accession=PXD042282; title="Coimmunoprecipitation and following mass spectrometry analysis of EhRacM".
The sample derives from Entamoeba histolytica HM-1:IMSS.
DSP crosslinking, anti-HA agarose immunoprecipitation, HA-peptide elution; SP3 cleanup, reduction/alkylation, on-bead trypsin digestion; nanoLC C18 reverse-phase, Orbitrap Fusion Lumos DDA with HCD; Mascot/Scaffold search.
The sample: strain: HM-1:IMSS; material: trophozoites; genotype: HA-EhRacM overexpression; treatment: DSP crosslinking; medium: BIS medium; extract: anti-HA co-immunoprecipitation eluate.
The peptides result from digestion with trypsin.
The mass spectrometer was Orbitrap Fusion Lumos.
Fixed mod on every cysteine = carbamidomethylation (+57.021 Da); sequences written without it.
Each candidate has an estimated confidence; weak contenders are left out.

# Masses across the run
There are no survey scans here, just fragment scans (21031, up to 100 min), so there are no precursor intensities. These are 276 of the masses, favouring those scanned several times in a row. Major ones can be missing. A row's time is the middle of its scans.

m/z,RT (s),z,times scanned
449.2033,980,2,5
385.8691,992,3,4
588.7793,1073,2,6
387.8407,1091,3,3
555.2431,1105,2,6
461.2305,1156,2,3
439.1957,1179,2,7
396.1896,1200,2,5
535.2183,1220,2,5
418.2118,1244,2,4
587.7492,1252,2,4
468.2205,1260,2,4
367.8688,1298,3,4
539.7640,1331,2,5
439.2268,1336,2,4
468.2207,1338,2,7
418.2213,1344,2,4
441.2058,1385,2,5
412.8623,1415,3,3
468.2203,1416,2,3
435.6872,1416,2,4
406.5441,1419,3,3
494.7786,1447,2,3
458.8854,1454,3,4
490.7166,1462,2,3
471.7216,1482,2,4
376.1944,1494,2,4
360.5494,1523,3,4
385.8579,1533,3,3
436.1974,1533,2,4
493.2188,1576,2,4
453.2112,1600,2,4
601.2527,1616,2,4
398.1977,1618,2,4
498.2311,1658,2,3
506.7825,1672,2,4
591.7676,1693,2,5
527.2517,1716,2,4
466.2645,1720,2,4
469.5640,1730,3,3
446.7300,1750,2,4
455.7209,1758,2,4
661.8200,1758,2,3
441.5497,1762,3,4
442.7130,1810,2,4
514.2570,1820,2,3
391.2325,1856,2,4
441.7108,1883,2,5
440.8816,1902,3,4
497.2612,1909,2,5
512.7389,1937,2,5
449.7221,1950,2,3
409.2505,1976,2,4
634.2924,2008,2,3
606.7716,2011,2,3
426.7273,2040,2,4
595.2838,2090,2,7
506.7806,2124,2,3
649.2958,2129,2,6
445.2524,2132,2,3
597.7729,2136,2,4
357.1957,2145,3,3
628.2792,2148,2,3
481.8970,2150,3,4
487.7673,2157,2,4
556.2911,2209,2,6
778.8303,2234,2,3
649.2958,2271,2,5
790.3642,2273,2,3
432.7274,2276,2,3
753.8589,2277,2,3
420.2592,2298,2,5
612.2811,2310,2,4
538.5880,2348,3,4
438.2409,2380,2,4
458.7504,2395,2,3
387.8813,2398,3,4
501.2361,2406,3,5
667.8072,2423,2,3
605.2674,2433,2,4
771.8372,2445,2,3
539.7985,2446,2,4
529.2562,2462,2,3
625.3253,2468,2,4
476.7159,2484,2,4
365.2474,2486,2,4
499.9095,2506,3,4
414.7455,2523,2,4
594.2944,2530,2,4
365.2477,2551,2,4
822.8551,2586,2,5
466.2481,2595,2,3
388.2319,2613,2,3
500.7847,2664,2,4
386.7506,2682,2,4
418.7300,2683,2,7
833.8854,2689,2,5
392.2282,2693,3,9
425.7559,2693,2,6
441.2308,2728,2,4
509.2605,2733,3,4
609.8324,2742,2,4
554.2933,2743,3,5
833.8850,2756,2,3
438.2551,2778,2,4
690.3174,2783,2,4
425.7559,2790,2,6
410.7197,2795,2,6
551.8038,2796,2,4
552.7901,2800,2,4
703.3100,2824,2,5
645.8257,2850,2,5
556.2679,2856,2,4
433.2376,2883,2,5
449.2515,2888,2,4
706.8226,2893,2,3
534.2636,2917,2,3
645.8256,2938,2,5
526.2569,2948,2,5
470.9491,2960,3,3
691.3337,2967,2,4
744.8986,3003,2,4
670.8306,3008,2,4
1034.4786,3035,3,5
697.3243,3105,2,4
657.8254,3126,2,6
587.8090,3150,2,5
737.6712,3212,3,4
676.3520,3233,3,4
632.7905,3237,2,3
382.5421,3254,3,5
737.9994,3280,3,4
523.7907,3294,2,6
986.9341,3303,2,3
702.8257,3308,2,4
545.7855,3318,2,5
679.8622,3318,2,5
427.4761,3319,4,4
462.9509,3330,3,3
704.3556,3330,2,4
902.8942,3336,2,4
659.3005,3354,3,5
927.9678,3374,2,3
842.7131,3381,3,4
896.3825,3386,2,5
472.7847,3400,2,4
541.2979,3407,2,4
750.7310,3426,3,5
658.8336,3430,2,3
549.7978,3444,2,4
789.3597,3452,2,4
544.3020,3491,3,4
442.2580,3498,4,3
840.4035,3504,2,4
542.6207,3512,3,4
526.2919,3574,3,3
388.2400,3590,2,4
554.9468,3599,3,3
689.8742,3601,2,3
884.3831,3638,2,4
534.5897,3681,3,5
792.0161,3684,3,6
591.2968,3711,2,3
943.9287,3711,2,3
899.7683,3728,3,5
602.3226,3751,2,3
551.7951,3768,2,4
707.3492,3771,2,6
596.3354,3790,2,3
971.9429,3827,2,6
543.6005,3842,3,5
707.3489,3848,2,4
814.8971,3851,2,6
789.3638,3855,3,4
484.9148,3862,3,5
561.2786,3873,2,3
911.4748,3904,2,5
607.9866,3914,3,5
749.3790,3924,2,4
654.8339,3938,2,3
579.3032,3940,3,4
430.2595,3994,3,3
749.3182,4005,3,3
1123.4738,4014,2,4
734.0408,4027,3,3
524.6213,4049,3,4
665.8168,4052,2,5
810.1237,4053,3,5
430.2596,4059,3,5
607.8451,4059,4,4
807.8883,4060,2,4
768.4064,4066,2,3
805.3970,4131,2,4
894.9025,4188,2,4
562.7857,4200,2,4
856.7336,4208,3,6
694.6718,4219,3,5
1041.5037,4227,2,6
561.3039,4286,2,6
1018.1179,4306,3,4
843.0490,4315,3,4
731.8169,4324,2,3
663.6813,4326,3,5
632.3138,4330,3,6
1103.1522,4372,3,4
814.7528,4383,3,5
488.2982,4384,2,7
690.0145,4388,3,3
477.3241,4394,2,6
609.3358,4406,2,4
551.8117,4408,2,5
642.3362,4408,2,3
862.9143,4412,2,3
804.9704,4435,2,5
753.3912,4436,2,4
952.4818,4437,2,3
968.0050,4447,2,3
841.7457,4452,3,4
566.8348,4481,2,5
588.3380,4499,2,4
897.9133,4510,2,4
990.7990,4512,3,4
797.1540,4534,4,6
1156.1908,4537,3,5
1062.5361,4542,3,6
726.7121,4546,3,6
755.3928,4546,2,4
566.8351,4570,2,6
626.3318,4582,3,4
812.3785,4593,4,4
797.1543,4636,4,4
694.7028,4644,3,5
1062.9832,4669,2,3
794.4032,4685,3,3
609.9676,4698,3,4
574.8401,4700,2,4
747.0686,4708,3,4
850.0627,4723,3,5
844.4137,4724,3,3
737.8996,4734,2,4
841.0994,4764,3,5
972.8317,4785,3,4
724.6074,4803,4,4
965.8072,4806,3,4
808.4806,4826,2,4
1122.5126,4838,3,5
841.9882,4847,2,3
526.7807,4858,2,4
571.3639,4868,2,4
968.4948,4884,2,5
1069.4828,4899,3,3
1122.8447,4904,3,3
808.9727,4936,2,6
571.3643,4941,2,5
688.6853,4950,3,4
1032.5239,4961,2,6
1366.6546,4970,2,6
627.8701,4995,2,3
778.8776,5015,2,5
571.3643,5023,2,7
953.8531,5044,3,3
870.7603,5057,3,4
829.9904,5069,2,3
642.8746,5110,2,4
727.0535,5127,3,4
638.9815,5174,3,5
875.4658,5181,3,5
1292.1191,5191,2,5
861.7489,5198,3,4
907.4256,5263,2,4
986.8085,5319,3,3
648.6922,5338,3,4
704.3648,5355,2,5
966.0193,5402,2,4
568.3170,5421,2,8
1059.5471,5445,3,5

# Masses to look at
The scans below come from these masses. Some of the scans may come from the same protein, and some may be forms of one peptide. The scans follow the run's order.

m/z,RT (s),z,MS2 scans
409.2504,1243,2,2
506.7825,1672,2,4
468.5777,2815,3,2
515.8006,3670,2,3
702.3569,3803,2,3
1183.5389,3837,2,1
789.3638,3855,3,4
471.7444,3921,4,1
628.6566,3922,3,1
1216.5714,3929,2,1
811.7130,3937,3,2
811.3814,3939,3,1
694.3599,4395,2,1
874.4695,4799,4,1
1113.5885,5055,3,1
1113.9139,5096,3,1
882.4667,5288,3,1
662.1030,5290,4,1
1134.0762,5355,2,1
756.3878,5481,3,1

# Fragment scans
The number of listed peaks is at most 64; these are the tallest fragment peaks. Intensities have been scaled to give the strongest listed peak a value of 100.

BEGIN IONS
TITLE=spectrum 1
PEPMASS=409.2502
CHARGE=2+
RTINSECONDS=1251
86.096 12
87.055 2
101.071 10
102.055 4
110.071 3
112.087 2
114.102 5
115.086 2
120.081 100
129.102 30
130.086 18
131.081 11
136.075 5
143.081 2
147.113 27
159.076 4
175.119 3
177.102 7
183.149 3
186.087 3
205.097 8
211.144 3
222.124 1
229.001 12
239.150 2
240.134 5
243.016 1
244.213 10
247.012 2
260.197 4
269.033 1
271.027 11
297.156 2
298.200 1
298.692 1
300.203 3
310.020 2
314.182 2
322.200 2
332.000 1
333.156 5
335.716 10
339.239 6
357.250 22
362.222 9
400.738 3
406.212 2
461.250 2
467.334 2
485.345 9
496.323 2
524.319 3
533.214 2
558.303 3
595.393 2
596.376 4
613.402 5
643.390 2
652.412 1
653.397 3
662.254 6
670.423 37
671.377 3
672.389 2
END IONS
Rank 1: FGQKPIK - high, 99%
Source protein: pyruvate dehydrogenase (NADP(+)) (EHI_051060, C4LTX6)
Peak identities: 86.096 (imm(L/I)), 101.071 (imm(Q)), 120.081 (imm(F)), 129.102 (y1-H2O), 130.086 (y1-NH3), 147.113 (y1), 177.102 (a2), 183.149 (int PI-CO), 186.087 (int GQ), 205.097 (b2), 211.144 (int PI), 222.124 (b4-H2O^2), 260.197 (y2), 298.692 (y5-NH3^2), 314.182 (int GQK), 333.156 (b3), 335.716 (y6^2), 339.239 (y3-H2O), 357.250 (y3), 400.738 (precursor-NH3^2), 461.250 (b4), 467.334 (y4-H2O), 485.345 (y4), 558.303 (b5), 596.376 (y5-NH3), 613.402 (y5), 653.397 (y6-NH3), 670.423 (y6)

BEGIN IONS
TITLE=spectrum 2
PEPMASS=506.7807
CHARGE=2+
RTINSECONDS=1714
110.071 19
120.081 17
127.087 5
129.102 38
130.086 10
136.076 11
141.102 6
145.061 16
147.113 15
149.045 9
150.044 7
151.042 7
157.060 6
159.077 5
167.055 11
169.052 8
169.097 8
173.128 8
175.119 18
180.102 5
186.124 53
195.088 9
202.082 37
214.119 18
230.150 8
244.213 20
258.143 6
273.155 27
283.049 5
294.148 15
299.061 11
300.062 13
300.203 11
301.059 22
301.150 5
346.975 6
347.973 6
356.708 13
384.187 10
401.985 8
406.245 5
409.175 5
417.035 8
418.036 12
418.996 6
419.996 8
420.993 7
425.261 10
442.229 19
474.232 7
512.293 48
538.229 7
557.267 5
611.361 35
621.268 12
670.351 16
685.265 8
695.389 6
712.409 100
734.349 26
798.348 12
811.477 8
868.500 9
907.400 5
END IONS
Rank 1: SGGVTVSHLR - high, 99%
Source protein: pyruvate dehydrogenase (NADP(+)) (EHI_051060, C4LTX6)
Peak identities: 110.071 (imm(H)), 145.061 (b2), 175.119 (y1), 202.082 (b3), 214.119 (int GGV), 258.143 (int GVT), 273.155 (a4), 301.150 (b4), 356.708 (y6^2), 384.187 (b5-H2O), 406.245 (y7^2), 425.261 (y3), 512.293 (y4), 611.361 (y5), 695.389 (y6-NH3), 712.409 (y6), 811.477 (y7), 868.500 (y8)

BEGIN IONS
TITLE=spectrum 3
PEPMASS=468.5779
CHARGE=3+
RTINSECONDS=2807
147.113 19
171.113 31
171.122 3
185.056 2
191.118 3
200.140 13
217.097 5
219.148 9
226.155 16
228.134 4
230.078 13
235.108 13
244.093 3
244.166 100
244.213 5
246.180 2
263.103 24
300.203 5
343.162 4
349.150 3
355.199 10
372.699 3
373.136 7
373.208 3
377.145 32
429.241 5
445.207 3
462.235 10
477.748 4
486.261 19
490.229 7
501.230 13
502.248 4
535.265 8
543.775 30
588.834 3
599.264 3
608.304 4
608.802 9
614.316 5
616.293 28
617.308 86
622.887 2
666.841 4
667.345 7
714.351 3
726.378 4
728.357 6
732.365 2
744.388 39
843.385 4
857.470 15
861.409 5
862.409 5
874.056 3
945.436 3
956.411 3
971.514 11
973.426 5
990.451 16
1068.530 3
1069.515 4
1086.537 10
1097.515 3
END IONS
Rank 1: AVFDNLKNEEPK - high, 99%
Source protein: pyruvate dehydrogenase (NADP(+)) (EHI_051060, C4LTX6)
Peak identities: 147.113 (y1), 171.113 (b2), 200.140 (int NL-CO), 226.155 (y2-H2O), 228.134 (int NL), 230.078 (int DN), 235.108 (int FD-CO), 244.093 (int NE), 244.166 (y2), 263.103 (int FD), 343.162 (int DNL), 355.199 (y3-H2O), 372.699 (y6^2), 373.136 (int NEE), 373.208 (y3), 377.145 (int FDN), 429.241 (y7^2), 477.748 (y8-NH3^2), 486.261 (y8^2), 490.229 (int FDNL), 501.230 (int KNEE), 502.248 (y4), 535.265 (y9-NH3^2), 543.775 (y9^2), 599.264 (y5-NH3), 608.304 (y10-H2O^2), 608.802 (y10-NH3^2), 616.293 (y5), 617.308 (y10^2), 666.841 (y11^2), 667.345 (y11^2 M+1), 726.378 (y6-H2O), 744.388 (y6), 857.470 (y7), 971.514 (y8), 1068.530 (y9-H2O), 1069.515 (y9-NH3), 1086.537 (y9)

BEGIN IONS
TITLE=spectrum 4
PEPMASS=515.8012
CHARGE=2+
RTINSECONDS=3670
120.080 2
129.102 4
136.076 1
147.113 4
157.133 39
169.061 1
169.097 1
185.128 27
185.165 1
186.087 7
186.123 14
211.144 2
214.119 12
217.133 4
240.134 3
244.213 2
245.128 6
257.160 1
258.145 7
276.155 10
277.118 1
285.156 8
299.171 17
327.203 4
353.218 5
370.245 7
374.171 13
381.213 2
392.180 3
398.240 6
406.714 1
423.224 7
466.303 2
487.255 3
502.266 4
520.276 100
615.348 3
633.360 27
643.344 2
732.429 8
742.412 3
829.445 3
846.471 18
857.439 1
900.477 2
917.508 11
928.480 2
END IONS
Rank 1: LANVIPFEK - high, 99%
Source protein: pyruvate dehydrogenase (NADP(+)) (EHI_051060, C4LTX6)
Peak identities: 120.080 (imm(F)), 129.102 (y1-H2O), 147.113 (y1), 157.133 (a2), 185.128 (b2), 186.087 (int AN), 186.123 (int NV-CO), 211.144 (int IP), 214.119 (int NV), 217.133 (int PF-CO), 245.128 (int PF), 258.145 (y2-H2O), 276.155 (y2), 277.118 (int FE), 285.156 (int ANV), 299.171 (b3), 327.203 (int NVI), 370.245 (a4), 374.171 (int PFE), 381.213 (b4-NH3), 398.240 (b4), 423.224 (y3), 487.255 (int IPFE), 502.266 (y4-H2O), 520.276 (y4), 615.348 (y5-H2O), 633.360 (y5), 732.429 (y6), 829.445 (y7-NH3), 846.471 (y7), 900.477 (y8-NH3), 917.508 (y8)

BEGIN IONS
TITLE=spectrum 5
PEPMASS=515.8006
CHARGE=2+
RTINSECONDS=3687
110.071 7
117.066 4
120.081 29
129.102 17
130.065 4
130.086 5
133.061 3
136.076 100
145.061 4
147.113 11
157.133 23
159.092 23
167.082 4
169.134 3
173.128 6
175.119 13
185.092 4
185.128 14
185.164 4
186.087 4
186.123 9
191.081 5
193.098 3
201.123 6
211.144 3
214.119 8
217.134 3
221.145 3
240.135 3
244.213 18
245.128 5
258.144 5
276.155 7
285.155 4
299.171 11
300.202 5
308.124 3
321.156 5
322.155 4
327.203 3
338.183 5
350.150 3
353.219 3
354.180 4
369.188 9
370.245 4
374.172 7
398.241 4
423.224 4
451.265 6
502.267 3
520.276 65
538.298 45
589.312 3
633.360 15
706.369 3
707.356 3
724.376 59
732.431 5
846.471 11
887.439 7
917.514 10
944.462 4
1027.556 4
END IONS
The same precursor as scan 4 and at about the same time. Recurring here: that scan's y1, y2, y3, y4, y5, y6, y7 and y8.
Rank 1: LANVIPFEK - high, 99%
Source protein: pyruvate dehydrogenase (NADP(+)) (EHI_051060, C4LTX6)
Peak identities: 120.081 (imm(F)), 129.102 (y1-H2O), 130.086 (y1-NH3), 147.113 (y1), 157.133 (a2), 185.128 (b2), 258.144 (y2-H2O), 276.155 (y2), 285.155 (int ANV), 299.171 (b3), 327.203 (int NVI), 370.245 (a4), 374.172 (int PFE), 398.241 (b4), 423.224 (y3), 502.267 (y4-H2O), 520.276 (y4), 633.360 (y5), 732.431 (y6), 846.471 (y7), 917.514 (y8)

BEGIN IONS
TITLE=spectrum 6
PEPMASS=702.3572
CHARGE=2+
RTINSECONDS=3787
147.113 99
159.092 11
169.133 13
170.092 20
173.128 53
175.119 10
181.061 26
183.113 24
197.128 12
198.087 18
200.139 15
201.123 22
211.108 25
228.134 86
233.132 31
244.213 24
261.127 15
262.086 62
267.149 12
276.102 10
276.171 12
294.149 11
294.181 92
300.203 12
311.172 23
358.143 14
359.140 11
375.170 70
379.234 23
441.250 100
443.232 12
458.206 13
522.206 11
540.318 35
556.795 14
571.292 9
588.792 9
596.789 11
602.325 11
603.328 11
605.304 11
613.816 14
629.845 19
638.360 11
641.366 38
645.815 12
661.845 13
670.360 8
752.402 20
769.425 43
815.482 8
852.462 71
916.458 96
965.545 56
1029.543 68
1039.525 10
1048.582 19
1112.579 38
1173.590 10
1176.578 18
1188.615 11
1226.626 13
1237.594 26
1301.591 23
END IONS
Rank 1: INM[Oxidation]IM[Oxidation]QTVFFK - high, 99%
Source protein: pyruvate dehydrogenase (NADP(+)) (EHI_051060, C4LTX6)
Peak identities: 147.113 (y1), 173.128 (int TV-CO), 183.113 (int TV-H2O), 200.139 (a2), 201.123 (int TV), 211.108 (b2-NH3), 228.134 (b2), 233.132 (int M[Oxidation]I-CO), 261.127 (int M[Oxidation]I), 262.086 (int NM[Oxidation]), 276.102 (int M[Oxidation]Q), 276.171 (y2-H2O), 294.181 (y2), 311.172 (b3-CH4SO), 358.143 (b3-NH3), 375.170 (b3), 441.250 (y3), 522.206 (int NM[Oxidation]IM[Oxidation]), 540.318 (y4), 556.795 (y9-CH4SO^2), 571.292 (b5-CH4SO), 588.792 (y9^2), 613.816 (y10-CH4SO^2), 641.366 (y5), 645.815 (y10^2), 670.360 (precursor-CH4SO^2), 752.402 (y6-NH3), 769.425 (y6), 852.462 (y7-CH4SO), 916.458 (y7), 965.545 (y8-CH4SO), 1029.543 (y8), 1112.579 (y9-CH4SO), 1176.578 (y9), 1226.626 (y10-CH4SO)

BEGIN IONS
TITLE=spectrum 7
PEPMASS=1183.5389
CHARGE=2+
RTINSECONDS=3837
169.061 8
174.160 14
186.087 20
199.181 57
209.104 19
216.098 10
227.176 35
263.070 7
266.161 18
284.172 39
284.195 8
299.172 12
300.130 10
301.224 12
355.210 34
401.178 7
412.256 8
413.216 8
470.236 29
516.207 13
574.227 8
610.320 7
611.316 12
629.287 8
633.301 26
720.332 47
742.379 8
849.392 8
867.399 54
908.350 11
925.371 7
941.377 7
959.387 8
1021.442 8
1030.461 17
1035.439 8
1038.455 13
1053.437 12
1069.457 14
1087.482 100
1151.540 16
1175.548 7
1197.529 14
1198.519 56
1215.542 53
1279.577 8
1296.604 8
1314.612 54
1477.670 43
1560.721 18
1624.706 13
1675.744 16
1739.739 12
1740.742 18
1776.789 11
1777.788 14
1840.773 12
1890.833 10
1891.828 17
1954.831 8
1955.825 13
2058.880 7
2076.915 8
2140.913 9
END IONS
Rank 1: IIGQNTDM[Oxidation]YVQGYFSYDAHK - high, 99%
Source protein: pyruvate dehydrogenase (NADP(+)) (EHI_051060, C4LTX6)
Peak identities: 186.087 (int GQ), 199.181 (a2), 209.104 (int AH), 216.098 (int NT), 227.176 (b2), 263.070 (int DM[Oxidation]), 266.161 (y2-H2O), 284.172 (y2), 284.195 (b3), 299.172 (int IGQ), 300.130 (int GQN), 355.210 (y3), 401.178 (int GQNT), 412.256 (b4), 413.216 (int IGQN), 470.236 (y4), 610.320 (b6-NH3), 633.301 (y5), 720.332 (y6), 742.379 (b7), 849.392 (y7-H2O), 867.399 (y7), 1030.461 (y8), 1035.439 (b9-NH3), 1087.482 (y9), 1151.540 (b10), 1197.529 (y10-H2O), 1198.519 (y10-NH3), 1215.542 (y10), 1296.604 (y11-H2O), 1314.612 (y11), 1477.670 (y12), 1560.721 (y13-CH4SO), 1624.706 (y13), 1675.744 (y14-CH4SO), 1739.739 (y14), 1740.742 (y14 M+1), 1776.789 (y15-CH4SO), 1777.788 (y15-CH4SO M+1), 1840.773 (y15), 1890.833 (y16-CH4SO), 1891.828 (y16-CH4SO M+1), 1954.831 (y16), 1955.825 (y16 M+1)

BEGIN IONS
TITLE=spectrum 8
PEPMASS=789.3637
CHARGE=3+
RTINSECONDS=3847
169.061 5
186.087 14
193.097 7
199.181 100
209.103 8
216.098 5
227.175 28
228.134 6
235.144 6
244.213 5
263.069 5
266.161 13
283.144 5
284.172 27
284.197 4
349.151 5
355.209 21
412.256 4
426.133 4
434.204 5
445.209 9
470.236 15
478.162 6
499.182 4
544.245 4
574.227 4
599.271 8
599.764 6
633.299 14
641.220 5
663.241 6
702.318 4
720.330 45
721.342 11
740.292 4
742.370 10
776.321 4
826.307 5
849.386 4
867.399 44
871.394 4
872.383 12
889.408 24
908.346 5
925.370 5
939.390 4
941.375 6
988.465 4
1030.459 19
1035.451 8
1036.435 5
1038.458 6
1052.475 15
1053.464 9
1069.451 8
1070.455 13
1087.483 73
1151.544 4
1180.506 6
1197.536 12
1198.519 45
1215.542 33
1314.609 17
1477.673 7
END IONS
Same neutral mass as scan 7, in a different charge state and at about the same time. Recurring here: scan 7's y5, y6, y7, y8, y9, y10, y11 and y12.
Rank 1: IIGQNTDM[Oxidation]YVQGYFSYDAHK - high, 99%
Source protein: pyruvate dehydrogenase (NADP(+)) (EHI_051060, C4LTX6)
Peak identities: 186.087 (int GQ), 199.181 (a2), 209.103 (int AH), 216.098 (int NT), 227.175 (b2), 228.134 (int VQ), 263.069 (int DM[Oxidation]), 266.161 (y2-H2O), 284.172 (y2), 284.197 (b3), 349.151 (int QGY), 355.209 (y3), 412.256 (b4), 426.133 (int DM[Oxidation]Y), 434.204 (y7^2), 470.236 (y4), 478.162 (int NTDM[Oxidation]), 544.245 (y9^2), 599.271 (y10-H2O^2), 599.764 (y10-NH3^2), 633.299 (y5), 702.318 (y6-H2O), 720.330 (y6), 742.370 (b7), 849.386 (y7-H2O), 867.399 (y7), 871.394 (b8-H2O), 872.383 (b8-NH3), 889.408 (b8), 1030.459 (y8), 1035.451 (b9-NH3), 1038.458 (y18-CH4SO^2), 1052.475 (b9), 1070.455 (y18^2), 1087.483 (y9), 1151.544 (b10), 1197.536 (y10-H2O), 1198.519 (y10-NH3), 1215.542 (y10), 1314.609 (y11), 1477.673 (y12)

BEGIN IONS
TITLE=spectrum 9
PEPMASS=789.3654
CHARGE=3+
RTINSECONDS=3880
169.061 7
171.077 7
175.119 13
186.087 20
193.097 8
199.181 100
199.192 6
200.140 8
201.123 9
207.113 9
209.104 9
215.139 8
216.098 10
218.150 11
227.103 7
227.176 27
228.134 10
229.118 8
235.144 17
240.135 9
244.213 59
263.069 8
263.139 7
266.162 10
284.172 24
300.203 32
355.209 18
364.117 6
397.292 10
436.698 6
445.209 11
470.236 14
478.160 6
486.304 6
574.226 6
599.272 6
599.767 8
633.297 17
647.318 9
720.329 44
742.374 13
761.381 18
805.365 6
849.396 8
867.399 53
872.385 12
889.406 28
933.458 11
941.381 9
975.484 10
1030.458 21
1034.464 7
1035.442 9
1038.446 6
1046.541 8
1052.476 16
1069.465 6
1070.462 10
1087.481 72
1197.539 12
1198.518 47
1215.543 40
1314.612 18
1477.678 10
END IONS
Same precursor as scan 8. Shared peaks include that scan's y6, y7, y8, y9, y10, y11, y12 and y18^2.
Rank 1: IIGQNTDM[Oxidation]YVQGYFSYDAHK - high, 99%
Source protein: pyruvate dehydrogenase (NADP(+)) (EHI_051060, C4LTX6)
Peak identities: 186.087 (int GQ), 199.181 (a2), 200.140 (int VQ-CO), 209.104 (int AH), 216.098 (int NT), 227.176 (b2), 228.134 (int VQ), 235.144 (int YV-CO), 263.069 (int DM[Oxidation]), 263.139 (int YV), 266.162 (y2-H2O), 284.172 (y2), 355.209 (y3), 364.117 (int TDM[Oxidation]), 470.236 (y4), 478.160 (int NTDM[Oxidation]), 599.272 (y10-H2O^2), 599.767 (y10-NH3^2), 633.297 (y5), 720.329 (y6), 742.374 (b7), 849.396 (y7-H2O), 867.399 (y7), 872.385 (b8-NH3), 889.406 (b8), 1030.458 (y8), 1034.464 (b9-H2O), 1035.442 (b9-NH3), 1052.476 (b9), 1069.465 (y9-H2O), 1070.462 (y18^2), 1087.481 (y9), 1197.539 (y10-H2O), 1198.518 (y10-NH3), 1215.543 (y10), 1314.612 (y11), 1477.678 (y12)

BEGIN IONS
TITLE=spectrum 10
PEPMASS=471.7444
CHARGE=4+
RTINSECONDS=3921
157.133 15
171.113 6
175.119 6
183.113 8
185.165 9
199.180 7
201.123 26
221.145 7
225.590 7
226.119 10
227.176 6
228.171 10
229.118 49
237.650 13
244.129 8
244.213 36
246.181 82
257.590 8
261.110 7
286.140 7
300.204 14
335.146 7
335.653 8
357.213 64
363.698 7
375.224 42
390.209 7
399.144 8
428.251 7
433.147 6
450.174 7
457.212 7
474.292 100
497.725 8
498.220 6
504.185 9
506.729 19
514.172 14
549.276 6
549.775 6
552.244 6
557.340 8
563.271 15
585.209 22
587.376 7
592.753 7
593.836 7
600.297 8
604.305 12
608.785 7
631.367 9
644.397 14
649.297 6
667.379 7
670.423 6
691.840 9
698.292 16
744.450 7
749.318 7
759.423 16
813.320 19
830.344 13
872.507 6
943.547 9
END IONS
Rank 1: M[Oxidation]NHDAIDKALDGLVEVK - high, 99%
Source protein: pyruvate dehydrogenase (NADP(+)) (EHI_051060, C4LTX6)
Peak identities: 171.113 (int GL), 201.123 (int ID-CO), 228.171 (y2-H2O), 229.118 (int ID), 237.650 (y4^2), 244.129 (int DK), 246.181 (y2), 257.590 (b4^2), 286.140 (int LDG), 335.146 (b3-CH4SO), 357.213 (y3-H2O), 375.224 (y3), 399.144 (b3), 428.251 (int AIDK), 450.174 (b4-CH4SO), 474.292 (y4), 497.725 (b9-H2O^2), 498.220 (b9-NH3^2), 506.729 (b9^2), 514.172 (b4), 563.271 (b10^2), 585.209 (b5), 587.376 (y5), 593.836 (y11^2), 644.397 (y6), 649.297 (b12^2), 698.292 (b6), 749.318 (b7-CH4SO), 759.423 (y7), 813.320 (b7), 872.507 (y8), 943.547 (y9)

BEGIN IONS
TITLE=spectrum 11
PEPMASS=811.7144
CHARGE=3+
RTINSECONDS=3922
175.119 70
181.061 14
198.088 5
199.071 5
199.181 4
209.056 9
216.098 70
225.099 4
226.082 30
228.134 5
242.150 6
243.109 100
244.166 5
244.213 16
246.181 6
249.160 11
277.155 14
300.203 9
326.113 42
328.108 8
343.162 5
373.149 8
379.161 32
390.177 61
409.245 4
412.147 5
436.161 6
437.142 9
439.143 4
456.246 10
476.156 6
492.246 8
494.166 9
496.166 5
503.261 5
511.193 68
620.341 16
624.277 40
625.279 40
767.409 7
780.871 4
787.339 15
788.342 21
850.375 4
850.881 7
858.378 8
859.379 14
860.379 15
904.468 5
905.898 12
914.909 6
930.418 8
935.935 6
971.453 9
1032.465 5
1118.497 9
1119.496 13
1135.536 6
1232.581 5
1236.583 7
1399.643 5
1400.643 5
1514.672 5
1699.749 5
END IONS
Rank 1: SQYLIQN[Deamidated]ADYTACHFPNYVK - medium, 70%; alternatively SQYLIQ[Deamidated]NADYTACHFPNYVK - very low, 25%
Same sequence; the site is what is uncertain.
Source protein: pyruvate dehydrogenase (NADP(+)) (EHI_051060, C4LTX6)
Peak identities (best match): 198.088 (b2-H2O), 199.071 (b2-NH3), 216.098 (b2), 246.181 (y2), 379.161 (b3), 409.245 (y3), 492.246 (b4), 620.341 (y5), 767.409 (y6), 904.468 (y7), 905.898 (y15-H2O^2), 914.909 (y15^2), 971.453 (y16^2), 1135.536 (y9), 1236.583 (y10), 1399.643 (y11), 1400.643 (y11 M+1), 1514.672 (y12)

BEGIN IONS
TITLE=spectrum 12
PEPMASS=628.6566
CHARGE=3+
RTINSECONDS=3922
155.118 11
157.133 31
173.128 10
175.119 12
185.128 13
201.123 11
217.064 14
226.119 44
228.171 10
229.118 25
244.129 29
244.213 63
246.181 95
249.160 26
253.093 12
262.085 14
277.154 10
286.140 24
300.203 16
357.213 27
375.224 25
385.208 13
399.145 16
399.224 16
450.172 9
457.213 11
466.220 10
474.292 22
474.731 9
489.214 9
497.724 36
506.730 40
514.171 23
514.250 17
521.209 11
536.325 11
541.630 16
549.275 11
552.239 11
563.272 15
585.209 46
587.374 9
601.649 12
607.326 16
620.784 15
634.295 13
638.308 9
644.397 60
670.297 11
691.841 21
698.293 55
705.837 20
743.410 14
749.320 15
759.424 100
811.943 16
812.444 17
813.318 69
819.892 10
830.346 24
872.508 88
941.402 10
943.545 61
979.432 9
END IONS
The same neutral mass as scan 10, in a different charge state and at about the same time. Recurring here: that scan's y2, y3, y4, y5, y6, y7, y8 and y9.
Rank 1: M[Oxidation]NHDAIDKALDGLVEVK - high, 99%
Source protein: pyruvate dehydrogenase (NADP(+)) (EHI_051060, C4LTX6)
Peak identities: 157.133 (int AI-CO), 185.128 (int AI), 201.123 (int ID-CO), 228.171 (y2-H2O), 229.118 (int ID), 244.129 (int DK), 246.181 (y2), 253.093 (int HD), 262.085 (b2), 286.140 (int LDG), 357.213 (y3-H2O), 375.224 (y3), 385.208 (int DGLV), 399.145 (b3), 399.224 (int LDGL), 450.172 (b4-CH4SO), 474.292 (y4), 497.724 (b9-H2O^2), 506.730 (b9^2), 514.171 (b4), 521.209 (b5-CH4SO), 536.325 (y10^2), 541.630 (y15^3), 563.272 (b10^2), 585.209 (b5), 587.374 (y5), 607.326 (precursor-CH4SO^3), 620.784 (b11^2), 634.295 (b6-CH4SO), 644.397 (y6), 670.297 (a6), 698.293 (b6), 705.837 (b13^2), 743.410 (y14^2), 749.320 (b7-CH4SO), 759.424 (y7), 811.943 (y15^2), 812.444 (y15^2 M+1), 813.318 (b7), 819.892 (b15^2), 872.508 (y8), 943.545 (y9)

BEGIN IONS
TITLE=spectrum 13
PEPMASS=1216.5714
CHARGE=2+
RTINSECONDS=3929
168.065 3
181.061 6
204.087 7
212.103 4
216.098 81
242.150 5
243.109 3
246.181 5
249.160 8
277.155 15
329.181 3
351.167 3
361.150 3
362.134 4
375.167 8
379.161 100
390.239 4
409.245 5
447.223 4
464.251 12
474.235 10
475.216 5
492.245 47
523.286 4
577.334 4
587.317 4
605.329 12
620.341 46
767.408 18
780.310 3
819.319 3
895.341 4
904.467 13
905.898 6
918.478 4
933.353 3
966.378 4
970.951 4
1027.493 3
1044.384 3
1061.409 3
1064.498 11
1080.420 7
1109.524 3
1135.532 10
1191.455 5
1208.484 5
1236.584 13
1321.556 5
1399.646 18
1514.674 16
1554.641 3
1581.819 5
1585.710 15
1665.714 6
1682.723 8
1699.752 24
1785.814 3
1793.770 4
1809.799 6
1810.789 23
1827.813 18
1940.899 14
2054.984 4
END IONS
Rank 1: SQYLIQNADYTACHFPNYVK - high, 99%
Source protein: pyruvate dehydrogenase (NADP(+)) (EHI_051060, C4LTX6)
Peak identities: 212.103 (int PN), 216.098 (b2), 242.150 (int IQ), 243.109 (int QN), 246.181 (y2), 249.160 (int YL-CO), 277.155 (int YL), 351.167 (a3), 361.150 (b3-H2O), 362.134 (b3-NH3), 375.167 (int PNY), 379.161 (b3), 390.239 (int YLI), 409.245 (y3), 464.251 (a4), 474.235 (b4-H2O), 475.216 (b4-NH3), 492.245 (b4), 523.286 (y4), 577.334 (a5), 587.317 (b5-H2O), 605.329 (b5), 620.341 (y5), 767.408 (y6), 904.467 (y7), 905.898 (y15-NH3^2), 970.951 (y16^2), 1027.493 (y17^2), 1064.498 (y8), 1135.532 (y9), 1236.584 (y10), 1399.646 (y11), 1514.674 (y12), 1585.710 (y13), 1682.723 (y14-NH3), 1699.752 (y14), 1809.799 (y15-H2O), 1810.789 (y15-NH3), 1827.813 (y15), 1940.899 (y16)

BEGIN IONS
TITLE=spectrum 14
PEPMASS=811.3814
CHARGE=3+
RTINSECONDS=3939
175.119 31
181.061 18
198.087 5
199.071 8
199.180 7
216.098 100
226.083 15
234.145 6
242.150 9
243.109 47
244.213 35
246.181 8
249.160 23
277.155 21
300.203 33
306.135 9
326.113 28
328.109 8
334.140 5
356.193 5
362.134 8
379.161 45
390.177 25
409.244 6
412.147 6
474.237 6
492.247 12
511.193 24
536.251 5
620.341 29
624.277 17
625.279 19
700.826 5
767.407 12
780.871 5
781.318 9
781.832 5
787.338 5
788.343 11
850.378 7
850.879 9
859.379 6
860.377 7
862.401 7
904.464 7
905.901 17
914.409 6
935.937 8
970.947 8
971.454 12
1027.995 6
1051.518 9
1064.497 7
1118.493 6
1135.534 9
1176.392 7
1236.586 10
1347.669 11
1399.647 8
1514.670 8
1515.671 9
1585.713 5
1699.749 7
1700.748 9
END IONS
The same neutral mass as scan 13, in a different charge state and at about the same time. The peaks in common include that scan's y8, y9, y10, y11, y12, y13, y14 and y16^2.
Rank 1: SQYLIQNADYTACHFPNYVK - high, 99%
Source protein: pyruvate dehydrogenase (NADP(+)) (EHI_051060, C4LTX6)
Peak identities: 198.087 (b2-H2O), 199.071 (b2-NH3), 216.098 (b2), 246.181 (y2), 356.193 (int IQN), 362.134 (b3-NH3), 379.161 (b3), 409.244 (y3), 474.237 (b4-H2O), 492.247 (b4), 620.341 (y5), 767.407 (y6), 850.378 (y14^2), 850.879 (y14^2 M+1), 904.464 (y7), 905.901 (y15-NH3^2), 914.409 (y15^2), 970.947 (y16^2), 971.454 (y16^2 M+1), 1064.497 (y8), 1135.534 (y9), 1236.586 (y10), 1399.647 (y11), 1514.670 (y12), 1515.671 (y12 M+1), 1585.713 (y13), 1699.749 (y14), 1700.748 (y14 M+1)

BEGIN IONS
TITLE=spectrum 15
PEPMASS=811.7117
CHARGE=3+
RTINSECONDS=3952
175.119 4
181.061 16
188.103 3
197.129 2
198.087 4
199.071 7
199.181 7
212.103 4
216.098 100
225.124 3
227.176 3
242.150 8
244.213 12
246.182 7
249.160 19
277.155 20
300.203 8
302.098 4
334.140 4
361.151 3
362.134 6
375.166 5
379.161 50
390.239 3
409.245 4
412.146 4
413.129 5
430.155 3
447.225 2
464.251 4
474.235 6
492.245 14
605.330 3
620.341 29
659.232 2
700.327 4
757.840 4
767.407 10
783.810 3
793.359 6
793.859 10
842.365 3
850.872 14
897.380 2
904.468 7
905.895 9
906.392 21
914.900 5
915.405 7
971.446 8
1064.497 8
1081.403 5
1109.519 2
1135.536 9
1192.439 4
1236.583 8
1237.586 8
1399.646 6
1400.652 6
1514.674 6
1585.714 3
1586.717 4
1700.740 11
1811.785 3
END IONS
Relative to scan 13, the neutral mass is about 0.99 Da heavier. Recurring here: that scan's y6, y7, y8, y9, y10, y11, y12 and y13. Shifted by that mass, divided by the ion's charge: scan 13's y14 to 1700.740, y16^2 to 971.446.
Rank 1: SQYLIQN[Deamidated]ADYTACHFPNYVK - high, 99%
Source protein: pyruvate dehydrogenase (NADP(+)) (EHI_051060, C4LTX6)
Peak identities: 188.103 (a2), 198.087 (b2-H2O), 199.071 (b2-NH3), 199.181 (int LI-CO), 212.103 (int PN), 216.098 (b2), 227.176 (int LI), 242.150 (int IQ), 246.182 (y2), 249.160 (int YL-CO), 277.155 (int YL), 302.098 (int N[Deamidated]AD), 361.151 (b3-H2O), 362.134 (b3-NH3), 375.166 (int PNY), 379.161 (b3), 390.239 (int YLI), 409.245 (y3), 430.155 (int QN[Deamidated]AD), 464.251 (a4), 474.235 (b4-H2O), 492.245 (b4), 605.330 (b5), 620.341 (y5), 700.327 (y11^2), 757.840 (y12^2), 767.407 (y6), 793.359 (y13^2), 793.859 (y13^2 M+1), 842.365 (y14-NH3^2), 850.872 (y14^2), 904.468 (y7), 905.895 (y15-H2O^2), 906.392 (y15-NH3^2), 914.900 (y15^2), 915.405 (y15^2 M+1), 971.446 (y16^2), 1064.497 (y8), 1109.519 (y18^2), 1135.536 (y9), 1236.583 (y10), 1237.586 (y10 M+1), 1399.646 (y11), 1400.652 (y11 M+1), 1514.674 (y12), 1585.714 (y13), 1586.717 (y13 M+1), 1700.740 (y14), 1811.785 (y15-NH3)

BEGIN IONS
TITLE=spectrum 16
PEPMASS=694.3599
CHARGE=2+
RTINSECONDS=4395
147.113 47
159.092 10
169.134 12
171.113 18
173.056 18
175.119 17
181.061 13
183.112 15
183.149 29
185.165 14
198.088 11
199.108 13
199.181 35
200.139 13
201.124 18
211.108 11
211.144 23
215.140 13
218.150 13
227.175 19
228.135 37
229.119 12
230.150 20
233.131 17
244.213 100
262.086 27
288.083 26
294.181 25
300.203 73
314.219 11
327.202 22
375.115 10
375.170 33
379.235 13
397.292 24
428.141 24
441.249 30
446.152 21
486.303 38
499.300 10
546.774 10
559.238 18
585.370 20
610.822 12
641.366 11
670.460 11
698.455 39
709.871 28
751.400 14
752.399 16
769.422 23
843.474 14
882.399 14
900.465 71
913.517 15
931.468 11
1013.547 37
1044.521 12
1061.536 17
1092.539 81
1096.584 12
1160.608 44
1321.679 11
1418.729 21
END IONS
Compared with scan 6, this peptide measures about 15.99 Da lighter. Shared peaks include that scan's b2, b3, y1, y2, y3, y5 and y6. Shifted by that mass: scan 6's y7 to 900.465, y8 to 1013.547.
Rank 1: INM[Oxidation]IMQTVFFK - high, 99%
Source protein: pyruvate dehydrogenase (NADP(+)) (EHI_051060, C4LTX6)
Peak identities: 147.113 (y1), 200.139 (a2), 211.108 (b2-NH3), 228.135 (b2), 294.181 (y2), 375.170 (b3), 441.249 (y3), 641.366 (y5), 752.399 (y6-NH3), 769.422 (y6), 900.465 (y7), 1013.547 (y8), 1096.584 (y9-CH4SO)

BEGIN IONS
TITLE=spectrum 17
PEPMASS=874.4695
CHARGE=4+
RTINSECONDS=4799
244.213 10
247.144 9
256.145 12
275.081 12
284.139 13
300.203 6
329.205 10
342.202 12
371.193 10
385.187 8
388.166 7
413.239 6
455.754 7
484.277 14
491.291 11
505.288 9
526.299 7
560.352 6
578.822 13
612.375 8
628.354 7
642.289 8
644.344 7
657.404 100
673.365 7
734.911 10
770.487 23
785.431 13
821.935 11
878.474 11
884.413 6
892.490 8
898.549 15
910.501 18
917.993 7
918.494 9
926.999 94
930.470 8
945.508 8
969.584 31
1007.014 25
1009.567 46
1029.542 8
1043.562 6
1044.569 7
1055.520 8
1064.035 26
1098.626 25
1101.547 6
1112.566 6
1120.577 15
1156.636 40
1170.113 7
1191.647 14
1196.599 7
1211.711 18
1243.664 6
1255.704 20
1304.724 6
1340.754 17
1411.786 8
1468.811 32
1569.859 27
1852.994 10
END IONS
Rank 1: LLDAAKPNSVFVLNCPWTGAELEAQLPGSLKR - high, 99%
Source protein: pyruvate dehydrogenase (NADP(+)) (EHI_051060, C4LTX6)
Peak identities: 247.144 (int VF), 256.145 (int PW-CO), 275.081 (int NC), 284.139 (int PW), 329.205 (y6^2), 342.202 (b3), 371.193 (int LDAA), 385.187 (int PWT), 388.166 (int LNC), 413.239 (b4), 455.754 (b9^2), 484.277 (b5), 505.288 (b10^2), 560.352 (y5), 578.822 (b11^2), 612.375 (b6), 628.354 (b12^2), 642.289 (int PWTGAE), 644.344 (int PNSVFV), 657.404 (y6), 734.911 (y14^2), 770.487 (y7), 785.431 (y15^2), 821.935 (b15^2), 878.474 (y16^2), 892.490 (b9-H2O), 898.549 (y8), 910.501 (b9), 917.993 (y17-H2O^2), 918.494 (y17-NH3^2), 926.999 (y17^2), 969.584 (y9), 1007.014 (y18^2), 1009.567 (b10), 1055.520 (y19-NH3^2), 1064.035 (y19^2), 1098.626 (y10), 1120.577 (y20^2), 1156.636 (b11), 1170.113 (y21^2), 1211.711 (y11), 1255.704 (b12), 1340.754 (y12), 1411.786 (y13), 1468.811 (y14), 1569.859 (y15), 1852.994 (y17)

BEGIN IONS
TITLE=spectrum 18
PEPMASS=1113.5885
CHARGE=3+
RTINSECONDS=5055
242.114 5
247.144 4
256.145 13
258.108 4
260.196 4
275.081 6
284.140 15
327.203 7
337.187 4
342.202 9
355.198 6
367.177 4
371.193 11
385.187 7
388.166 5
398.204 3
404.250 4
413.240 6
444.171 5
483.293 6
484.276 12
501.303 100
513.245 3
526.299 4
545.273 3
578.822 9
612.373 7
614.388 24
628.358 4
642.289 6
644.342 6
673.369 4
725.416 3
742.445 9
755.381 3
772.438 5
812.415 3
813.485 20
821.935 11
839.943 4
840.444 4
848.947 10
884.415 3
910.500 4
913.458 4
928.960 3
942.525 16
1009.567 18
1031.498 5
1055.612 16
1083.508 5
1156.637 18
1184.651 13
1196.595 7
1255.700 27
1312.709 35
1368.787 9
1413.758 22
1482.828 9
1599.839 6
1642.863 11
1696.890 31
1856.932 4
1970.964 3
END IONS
Relative to scan 17, the neutral mass is about 156.11 Da lighter. The peaks in common include that scan's b6, b9, b10, b11, b11^2, b12, b12^2 and b15^2. Shifted by that mass: that scan's y5 to 404.250 (y4 here), y6 to 501.303 (y5 here), y7 to 614.388 (y6 here), y8 to 742.445 (y7 here), y9 to 813.485 (y8 here).
Rank 1: LLDAAKPNSVFVLNCPWTGAELEAQLPGSLK - high, 99%
Source protein: pyruvate dehydrogenase (NADP(+)) (EHI_051060, C4LTX6)
Peak identities: 242.114 (int PGS), 247.144 (int VF), 256.145 (int PW-CO), 258.108 (int DAA), 260.196 (y2), 275.081 (int NC), 284.140 (int PW), 327.203 (int VLN), 342.202 (b3), 355.198 (int LPGS), 367.177 (int PWT-H2O), 371.193 (int LDAA), 385.187 (int PWT), 388.166 (int LNC), 398.204 (int PNSV), 404.250 (y4), 413.240 (b4), 444.171 (int CPW), 483.293 (y5-H2O), 484.276 (b5), 501.303 (y5), 513.245 (int PWTGA), 545.273 (int PNSVF), 578.822 (b11^2), 612.373 (b6), 614.388 (y6), 628.358 (b12^2), 642.289 (int PWTGAE), 644.342 (int PNSVFV), 725.416 (y7-NH3), 742.445 (y7), 813.485 (y8), 821.935 (b15^2), 839.943 (y16-H2O^2), 840.444 (y16-NH3^2), 848.947 (y16^2), 910.500 (b9), 928.960 (y17^2), 942.525 (y9), 1009.567 (b10), 1055.612 (y10), 1156.637 (b11), 1184.651 (y11), 1255.700 (b12), 1312.709 (y13), 1368.787 (b13), 1413.758 (y14), 1482.828 (b14), 1599.839 (y15), 1642.863 (b15), 1696.890 (y16), 1856.932 (y17), 1970.964 (y18)

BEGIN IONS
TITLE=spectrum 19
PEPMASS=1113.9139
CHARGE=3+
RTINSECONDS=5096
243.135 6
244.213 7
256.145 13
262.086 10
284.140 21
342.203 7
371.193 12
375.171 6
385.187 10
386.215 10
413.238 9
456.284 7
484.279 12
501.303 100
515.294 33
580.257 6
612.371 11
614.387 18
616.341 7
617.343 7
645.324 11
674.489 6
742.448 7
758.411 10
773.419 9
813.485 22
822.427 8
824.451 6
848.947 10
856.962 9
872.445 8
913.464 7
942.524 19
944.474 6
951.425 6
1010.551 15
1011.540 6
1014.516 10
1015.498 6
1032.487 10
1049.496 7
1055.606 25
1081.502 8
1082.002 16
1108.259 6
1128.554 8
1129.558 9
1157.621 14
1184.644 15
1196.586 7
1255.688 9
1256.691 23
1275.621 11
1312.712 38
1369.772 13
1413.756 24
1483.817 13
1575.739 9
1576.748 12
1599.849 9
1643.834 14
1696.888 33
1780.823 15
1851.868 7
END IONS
Against scan 18, the neutral mass is about 0.98 Da heavier. Shared peaks include scan 18's y9, y10, y11, y13, y14, y15, y16 and y16^2. Moved by the same mass: scan 18's b10 to 1010.551, b11 to 1157.621, b12 to 1256.691, b13 to 1369.772, b14 to 1483.817.
Rank 1: LLDAAKPN[Deamidated]SVFVLNCPWTGAELEAQLPGSLK - high, 98%
Source protein: pyruvate dehydrogenase (NADP(+)) (EHI_051060, C4LTX6)
Peak identities: 243.135 (int EL), 256.145 (int PW-CO), 284.140 (int PW), 342.203 (b3), 371.193 (int LDAA), 385.187 (int PWT), 413.238 (b4), 456.284 (a5), 484.279 (b5), 501.303 (y5), 612.371 (b6), 614.387 (y6), 645.324 (int PN[Deamidated]SVFV), 742.448 (y7), 813.485 (y8), 822.427 (b15^2), 824.451 (b8), 848.947 (y16^2), 942.524 (y9), 1010.551 (b10), 1014.516 (b18^2), 1055.606 (y10), 1157.621 (b11), 1184.644 (y11), 1255.688 (y12), 1256.691 (b12), 1312.712 (y13), 1369.772 (b13), 1413.756 (y14), 1483.817 (b14), 1599.849 (y15), 1643.834 (b15), 1696.888 (y16)

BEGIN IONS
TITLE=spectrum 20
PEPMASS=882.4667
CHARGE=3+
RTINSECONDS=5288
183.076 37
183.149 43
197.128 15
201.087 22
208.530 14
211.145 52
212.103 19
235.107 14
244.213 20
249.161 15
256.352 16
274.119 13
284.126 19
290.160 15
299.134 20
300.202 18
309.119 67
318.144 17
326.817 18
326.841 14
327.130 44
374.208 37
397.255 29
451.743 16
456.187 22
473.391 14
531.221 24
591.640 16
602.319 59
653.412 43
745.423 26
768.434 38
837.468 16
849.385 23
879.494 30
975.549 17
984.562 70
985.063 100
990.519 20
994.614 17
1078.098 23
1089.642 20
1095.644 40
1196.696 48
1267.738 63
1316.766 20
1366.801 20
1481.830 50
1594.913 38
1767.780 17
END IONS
Rank 1: EAGSFGEPLYLDVATTLLDAGKHIK - high, 99%
Source protein: pyruvate dehydrogenase (NADP(+)) (EHI_051060, C4LTX6)
Peak identities: 183.076 (b2-H2O), 183.149 (int PL-CO), 201.087 (b2), 211.145 (int PL), 235.107 (int SF), 284.126 (int GEP), 327.130 (b4-H2O), 374.208 (int PLY), 397.255 (y3), 531.221 (b6-H2O), 602.319 (int PLYLD), 653.412 (y6), 768.434 (y7), 879.494 (y16^2), 975.549 (y18-H2O^2), 984.562 (y18^2), 985.063 (y18^2 M+1), 994.614 (y9), 1095.644 (y10), 1196.696 (y11), 1267.738 (y12), 1366.801 (y13), 1481.830 (y14), 1594.913 (y15)

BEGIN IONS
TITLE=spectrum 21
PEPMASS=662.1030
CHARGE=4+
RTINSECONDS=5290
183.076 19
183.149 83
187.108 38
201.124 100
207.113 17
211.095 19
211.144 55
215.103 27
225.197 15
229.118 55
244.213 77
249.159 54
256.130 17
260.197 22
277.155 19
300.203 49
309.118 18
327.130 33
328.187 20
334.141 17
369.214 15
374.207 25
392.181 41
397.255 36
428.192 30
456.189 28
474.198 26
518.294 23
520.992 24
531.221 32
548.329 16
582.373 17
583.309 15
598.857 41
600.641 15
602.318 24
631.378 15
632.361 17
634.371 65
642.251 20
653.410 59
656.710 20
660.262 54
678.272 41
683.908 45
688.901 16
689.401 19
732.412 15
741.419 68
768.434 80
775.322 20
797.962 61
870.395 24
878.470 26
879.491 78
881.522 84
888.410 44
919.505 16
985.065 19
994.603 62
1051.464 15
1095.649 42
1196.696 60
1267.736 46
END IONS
Same neutral mass as scan 20, at another charge and at about the same time. Shared peaks include that scan's y3, y6, y7, y9, y10, y11, y12 and y16^2.
Rank 1: EAGSFGEPLYLDVATTLLDAGKHIK - high, 99%
Source protein: pyruvate dehydrogenase (NADP(+)) (EHI_051060, C4LTX6)
Peak identities: 183.076 (b2-H2O), 183.149 (int PL-CO), 187.108 (int DV-CO), 201.124 (int LD-CO), 211.144 (int PL), 215.103 (int DV), 229.118 (int LD), 249.159 (int LY-CO), 260.197 (y2), 277.155 (int LY), 327.130 (b4-H2O), 328.187 (int LDV), 334.141 (int FGE), 374.207 (int PLY), 392.181 (int YLD), 397.255 (y3), 474.198 (b5-H2O), 531.221 (b6-H2O), 548.329 (y10^2), 582.373 (y5), 598.857 (y11^2), 602.318 (int PLYLD), 634.371 (y12^2), 653.410 (y6), 656.710 (y18^3), 660.262 (b7-H2O), 678.272 (b7), 683.908 (y13^2), 732.412 (y14-H2O^2), 741.419 (y14^2), 768.434 (y7), 775.322 (b8), 797.962 (y15^2), 870.395 (b9-H2O), 879.491 (y16^2), 881.522 (y8), 888.410 (b9), 994.603 (y9), 1051.464 (b10), 1095.649 (y10), 1196.696 (y11), 1267.736 (y12)

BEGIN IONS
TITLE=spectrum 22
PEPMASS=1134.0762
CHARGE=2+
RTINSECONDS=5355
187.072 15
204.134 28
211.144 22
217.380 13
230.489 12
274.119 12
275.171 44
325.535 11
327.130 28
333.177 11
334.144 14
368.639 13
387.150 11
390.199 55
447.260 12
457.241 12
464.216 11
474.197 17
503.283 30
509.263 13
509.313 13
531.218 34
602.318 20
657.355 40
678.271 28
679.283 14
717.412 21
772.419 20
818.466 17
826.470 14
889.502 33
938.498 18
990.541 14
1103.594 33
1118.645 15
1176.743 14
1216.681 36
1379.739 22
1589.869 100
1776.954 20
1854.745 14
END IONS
Compared with scan 20, this peptide measures about 378.24 Da lighter. Shifted by that mass: that scan's y6 to 275.171 (y3 here), y7 to 390.199 (y4 here), y10 to 717.412 (y7 here), y11 to 818.466 (y8 here), y12 to 889.502 (y9 here).
Rank 1: EAGSFGEPLYLDVATTLLDAGK - high, 99%
Source protein: pyruvate dehydrogenase (NADP(+)) (EHI_051060, C4LTX6)
Peak identities: 187.072 (int GE), 204.134 (y2), 211.144 (int PL), 275.171 (y3), 327.130 (b4-H2O), 390.199 (y4), 474.197 (b5-H2O), 503.283 (y5), 531.218 (b6-H2O), 602.318 (int PLYLD), 678.271 (b7), 717.412 (y7), 818.466 (y8), 889.502 (y9), 1103.594 (y11), 1216.681 (y12), 1379.739 (y13), 1589.869 (y15)

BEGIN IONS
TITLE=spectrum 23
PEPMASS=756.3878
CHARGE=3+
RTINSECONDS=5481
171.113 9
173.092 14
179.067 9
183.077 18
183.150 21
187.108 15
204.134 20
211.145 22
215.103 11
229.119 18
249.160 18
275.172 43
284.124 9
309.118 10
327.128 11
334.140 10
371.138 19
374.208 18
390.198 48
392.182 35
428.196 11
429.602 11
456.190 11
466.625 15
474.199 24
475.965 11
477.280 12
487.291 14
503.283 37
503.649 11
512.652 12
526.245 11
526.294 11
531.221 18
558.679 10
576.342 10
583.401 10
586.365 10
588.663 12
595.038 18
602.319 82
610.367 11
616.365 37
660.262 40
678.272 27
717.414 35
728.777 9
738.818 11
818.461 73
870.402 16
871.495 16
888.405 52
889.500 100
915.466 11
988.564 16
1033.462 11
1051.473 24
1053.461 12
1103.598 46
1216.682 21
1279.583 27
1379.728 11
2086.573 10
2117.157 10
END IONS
Same neutral mass as scan 22, at another charge, but 2 min later. The peaks in common include that scan's y4, y5, y7, y8, y9, y11, y12 and y13.
Rank 1: EAGSFGEPLYLDVATTLLDAGK - high, 99%
Source protein: pyruvate dehydrogenase (NADP(+)) (EHI_051060, C4LTX6)
Peak identities: 171.113 (int VA), 173.092 (a2), 183.077 (b2-H2O), 183.150 (int PL-CO), 187.108 (y2-NH3), 204.134 (y2), 211.145 (int PL), 215.103 (int DV), 229.119 (int LD), 275.172 (y3), 284.124 (int GEP), 327.128 (b4-H2O), 334.140 (int FGE), 374.208 (int PLY), 390.198 (y4), 392.182 (int YLD), 474.199 (b5-H2O), 487.291 (int PLYL), 503.283 (y5), 531.221 (b6-H2O), 602.319 (int PLYLD), 616.365 (y6), 660.262 (b7-H2O), 678.272 (b7), 717.414 (y7), 818.461 (y8), 870.402 (b9-H2O), 871.495 (y9-H2O), 888.405 (b9), 889.500 (y9), 988.564 (y10), 1033.462 (b10-H2O), 1051.473 (b10), 1103.598 (y11), 1216.682 (y12), 1279.583 (b12), 1379.728 (y13)

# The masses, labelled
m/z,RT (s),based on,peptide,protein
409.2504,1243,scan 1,FGQKPIK,pyruvate dehydrogenase (NADP(+)) (C4LTX6)
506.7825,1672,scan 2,SGGVTVSHLR,pyruvate dehydrogenase (NADP(+)) (C4LTX6)
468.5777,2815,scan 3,AVFDNLKNEEPK,pyruvate dehydrogenase (NADP(+)) (C4LTX6)
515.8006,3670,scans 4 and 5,LANVIPFEK,pyruvate dehydrogenase (NADP(+)) (C4LTX6)
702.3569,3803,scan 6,INM[Oxidation]IM[Oxidation]QTVFFK,pyruvate dehydrogenase (NADP(+)) (C4LTX6)
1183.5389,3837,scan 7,IIGQNTDM[Oxidation]YVQGYFSYDAHK,pyruvate dehydrogenase (NADP(+)) (C4LTX6)
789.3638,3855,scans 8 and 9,IIGQNTDM[Oxidation]YVQGYFSYDAHK,pyruvate dehydrogenase (NADP(+)) (C4LTX6)
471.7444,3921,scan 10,M[Oxidation]NHDAIDKALDGLVEVK,pyruvate dehydrogenase (NADP(+)) (C4LTX6)
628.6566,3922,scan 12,M[Oxidation]NHDAIDKALDGLVEVK,pyruvate dehydrogenase (NADP(+)) (C4LTX6)
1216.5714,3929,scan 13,SQYLIQNADYTACHFPNYVK,pyruvate dehydrogenase (NADP(+)) (C4LTX6)
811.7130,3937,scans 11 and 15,SQYLIQN[Deamidated]ADYTACHFPNYVK,pyruvate dehydrogenase (NADP(+)) (C4LTX6)
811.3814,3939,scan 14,SQYLIQNADYTACHFPNYVK,pyruvate dehydrogenase (NADP(+)) (C4LTX6)
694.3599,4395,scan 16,INM[Oxidation]IMQTVFFK,pyruvate dehydrogenase (NADP(+)) (C4LTX6)
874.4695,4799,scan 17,LLDAAKPNSVFVLNCPWTGAELEAQLPGSLKR,pyruvate dehydrogenase (NADP(+)) (C4LTX6)
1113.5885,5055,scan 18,LLDAAKPNSVFVLNCPWTGAELEAQLPGSLK,pyruvate dehydrogenase (NADP(+)) (C4LTX6)
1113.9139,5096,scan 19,LLDAAKPN[Deamidated]SVFVLNCPWTGAELEAQLPGSLK,pyruvate dehydrogenase (NADP(+)) (C4LTX6)
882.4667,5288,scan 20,EAGSFGEPLYLDVATTLLDAGKHIK,pyruvate dehydrogenase (NADP(+)) (C4LTX6)
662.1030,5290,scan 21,EAGSFGEPLYLDVATTLLDAGKHIK,pyruvate dehydrogenase (NADP(+)) (C4LTX6)
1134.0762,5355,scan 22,EAGSFGEPLYLDVATTLLDAGK,pyruvate dehydrogenase (NADP(+)) (C4LTX6)
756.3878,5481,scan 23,EAGSFGEPLYLDVATTLLDAGK,pyruvate dehydrogenase (NADP(+)) (C4LTX6)

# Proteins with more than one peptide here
- Scans 1, 2, 3, 4, 5, 6, 7, 8, 9, 10, 11, 12, 13, 14, 15, 16, 17, 18, 19, 20, 21, 22 and 23: 12 peptides of pyruvate dehydrogenase (NADP(+)) (EHI_051060, C4LTX6). These scans cover residues 328-352, 372-383, 435-491, 495-526, 553-572 and 595-611 of its 1162 residues.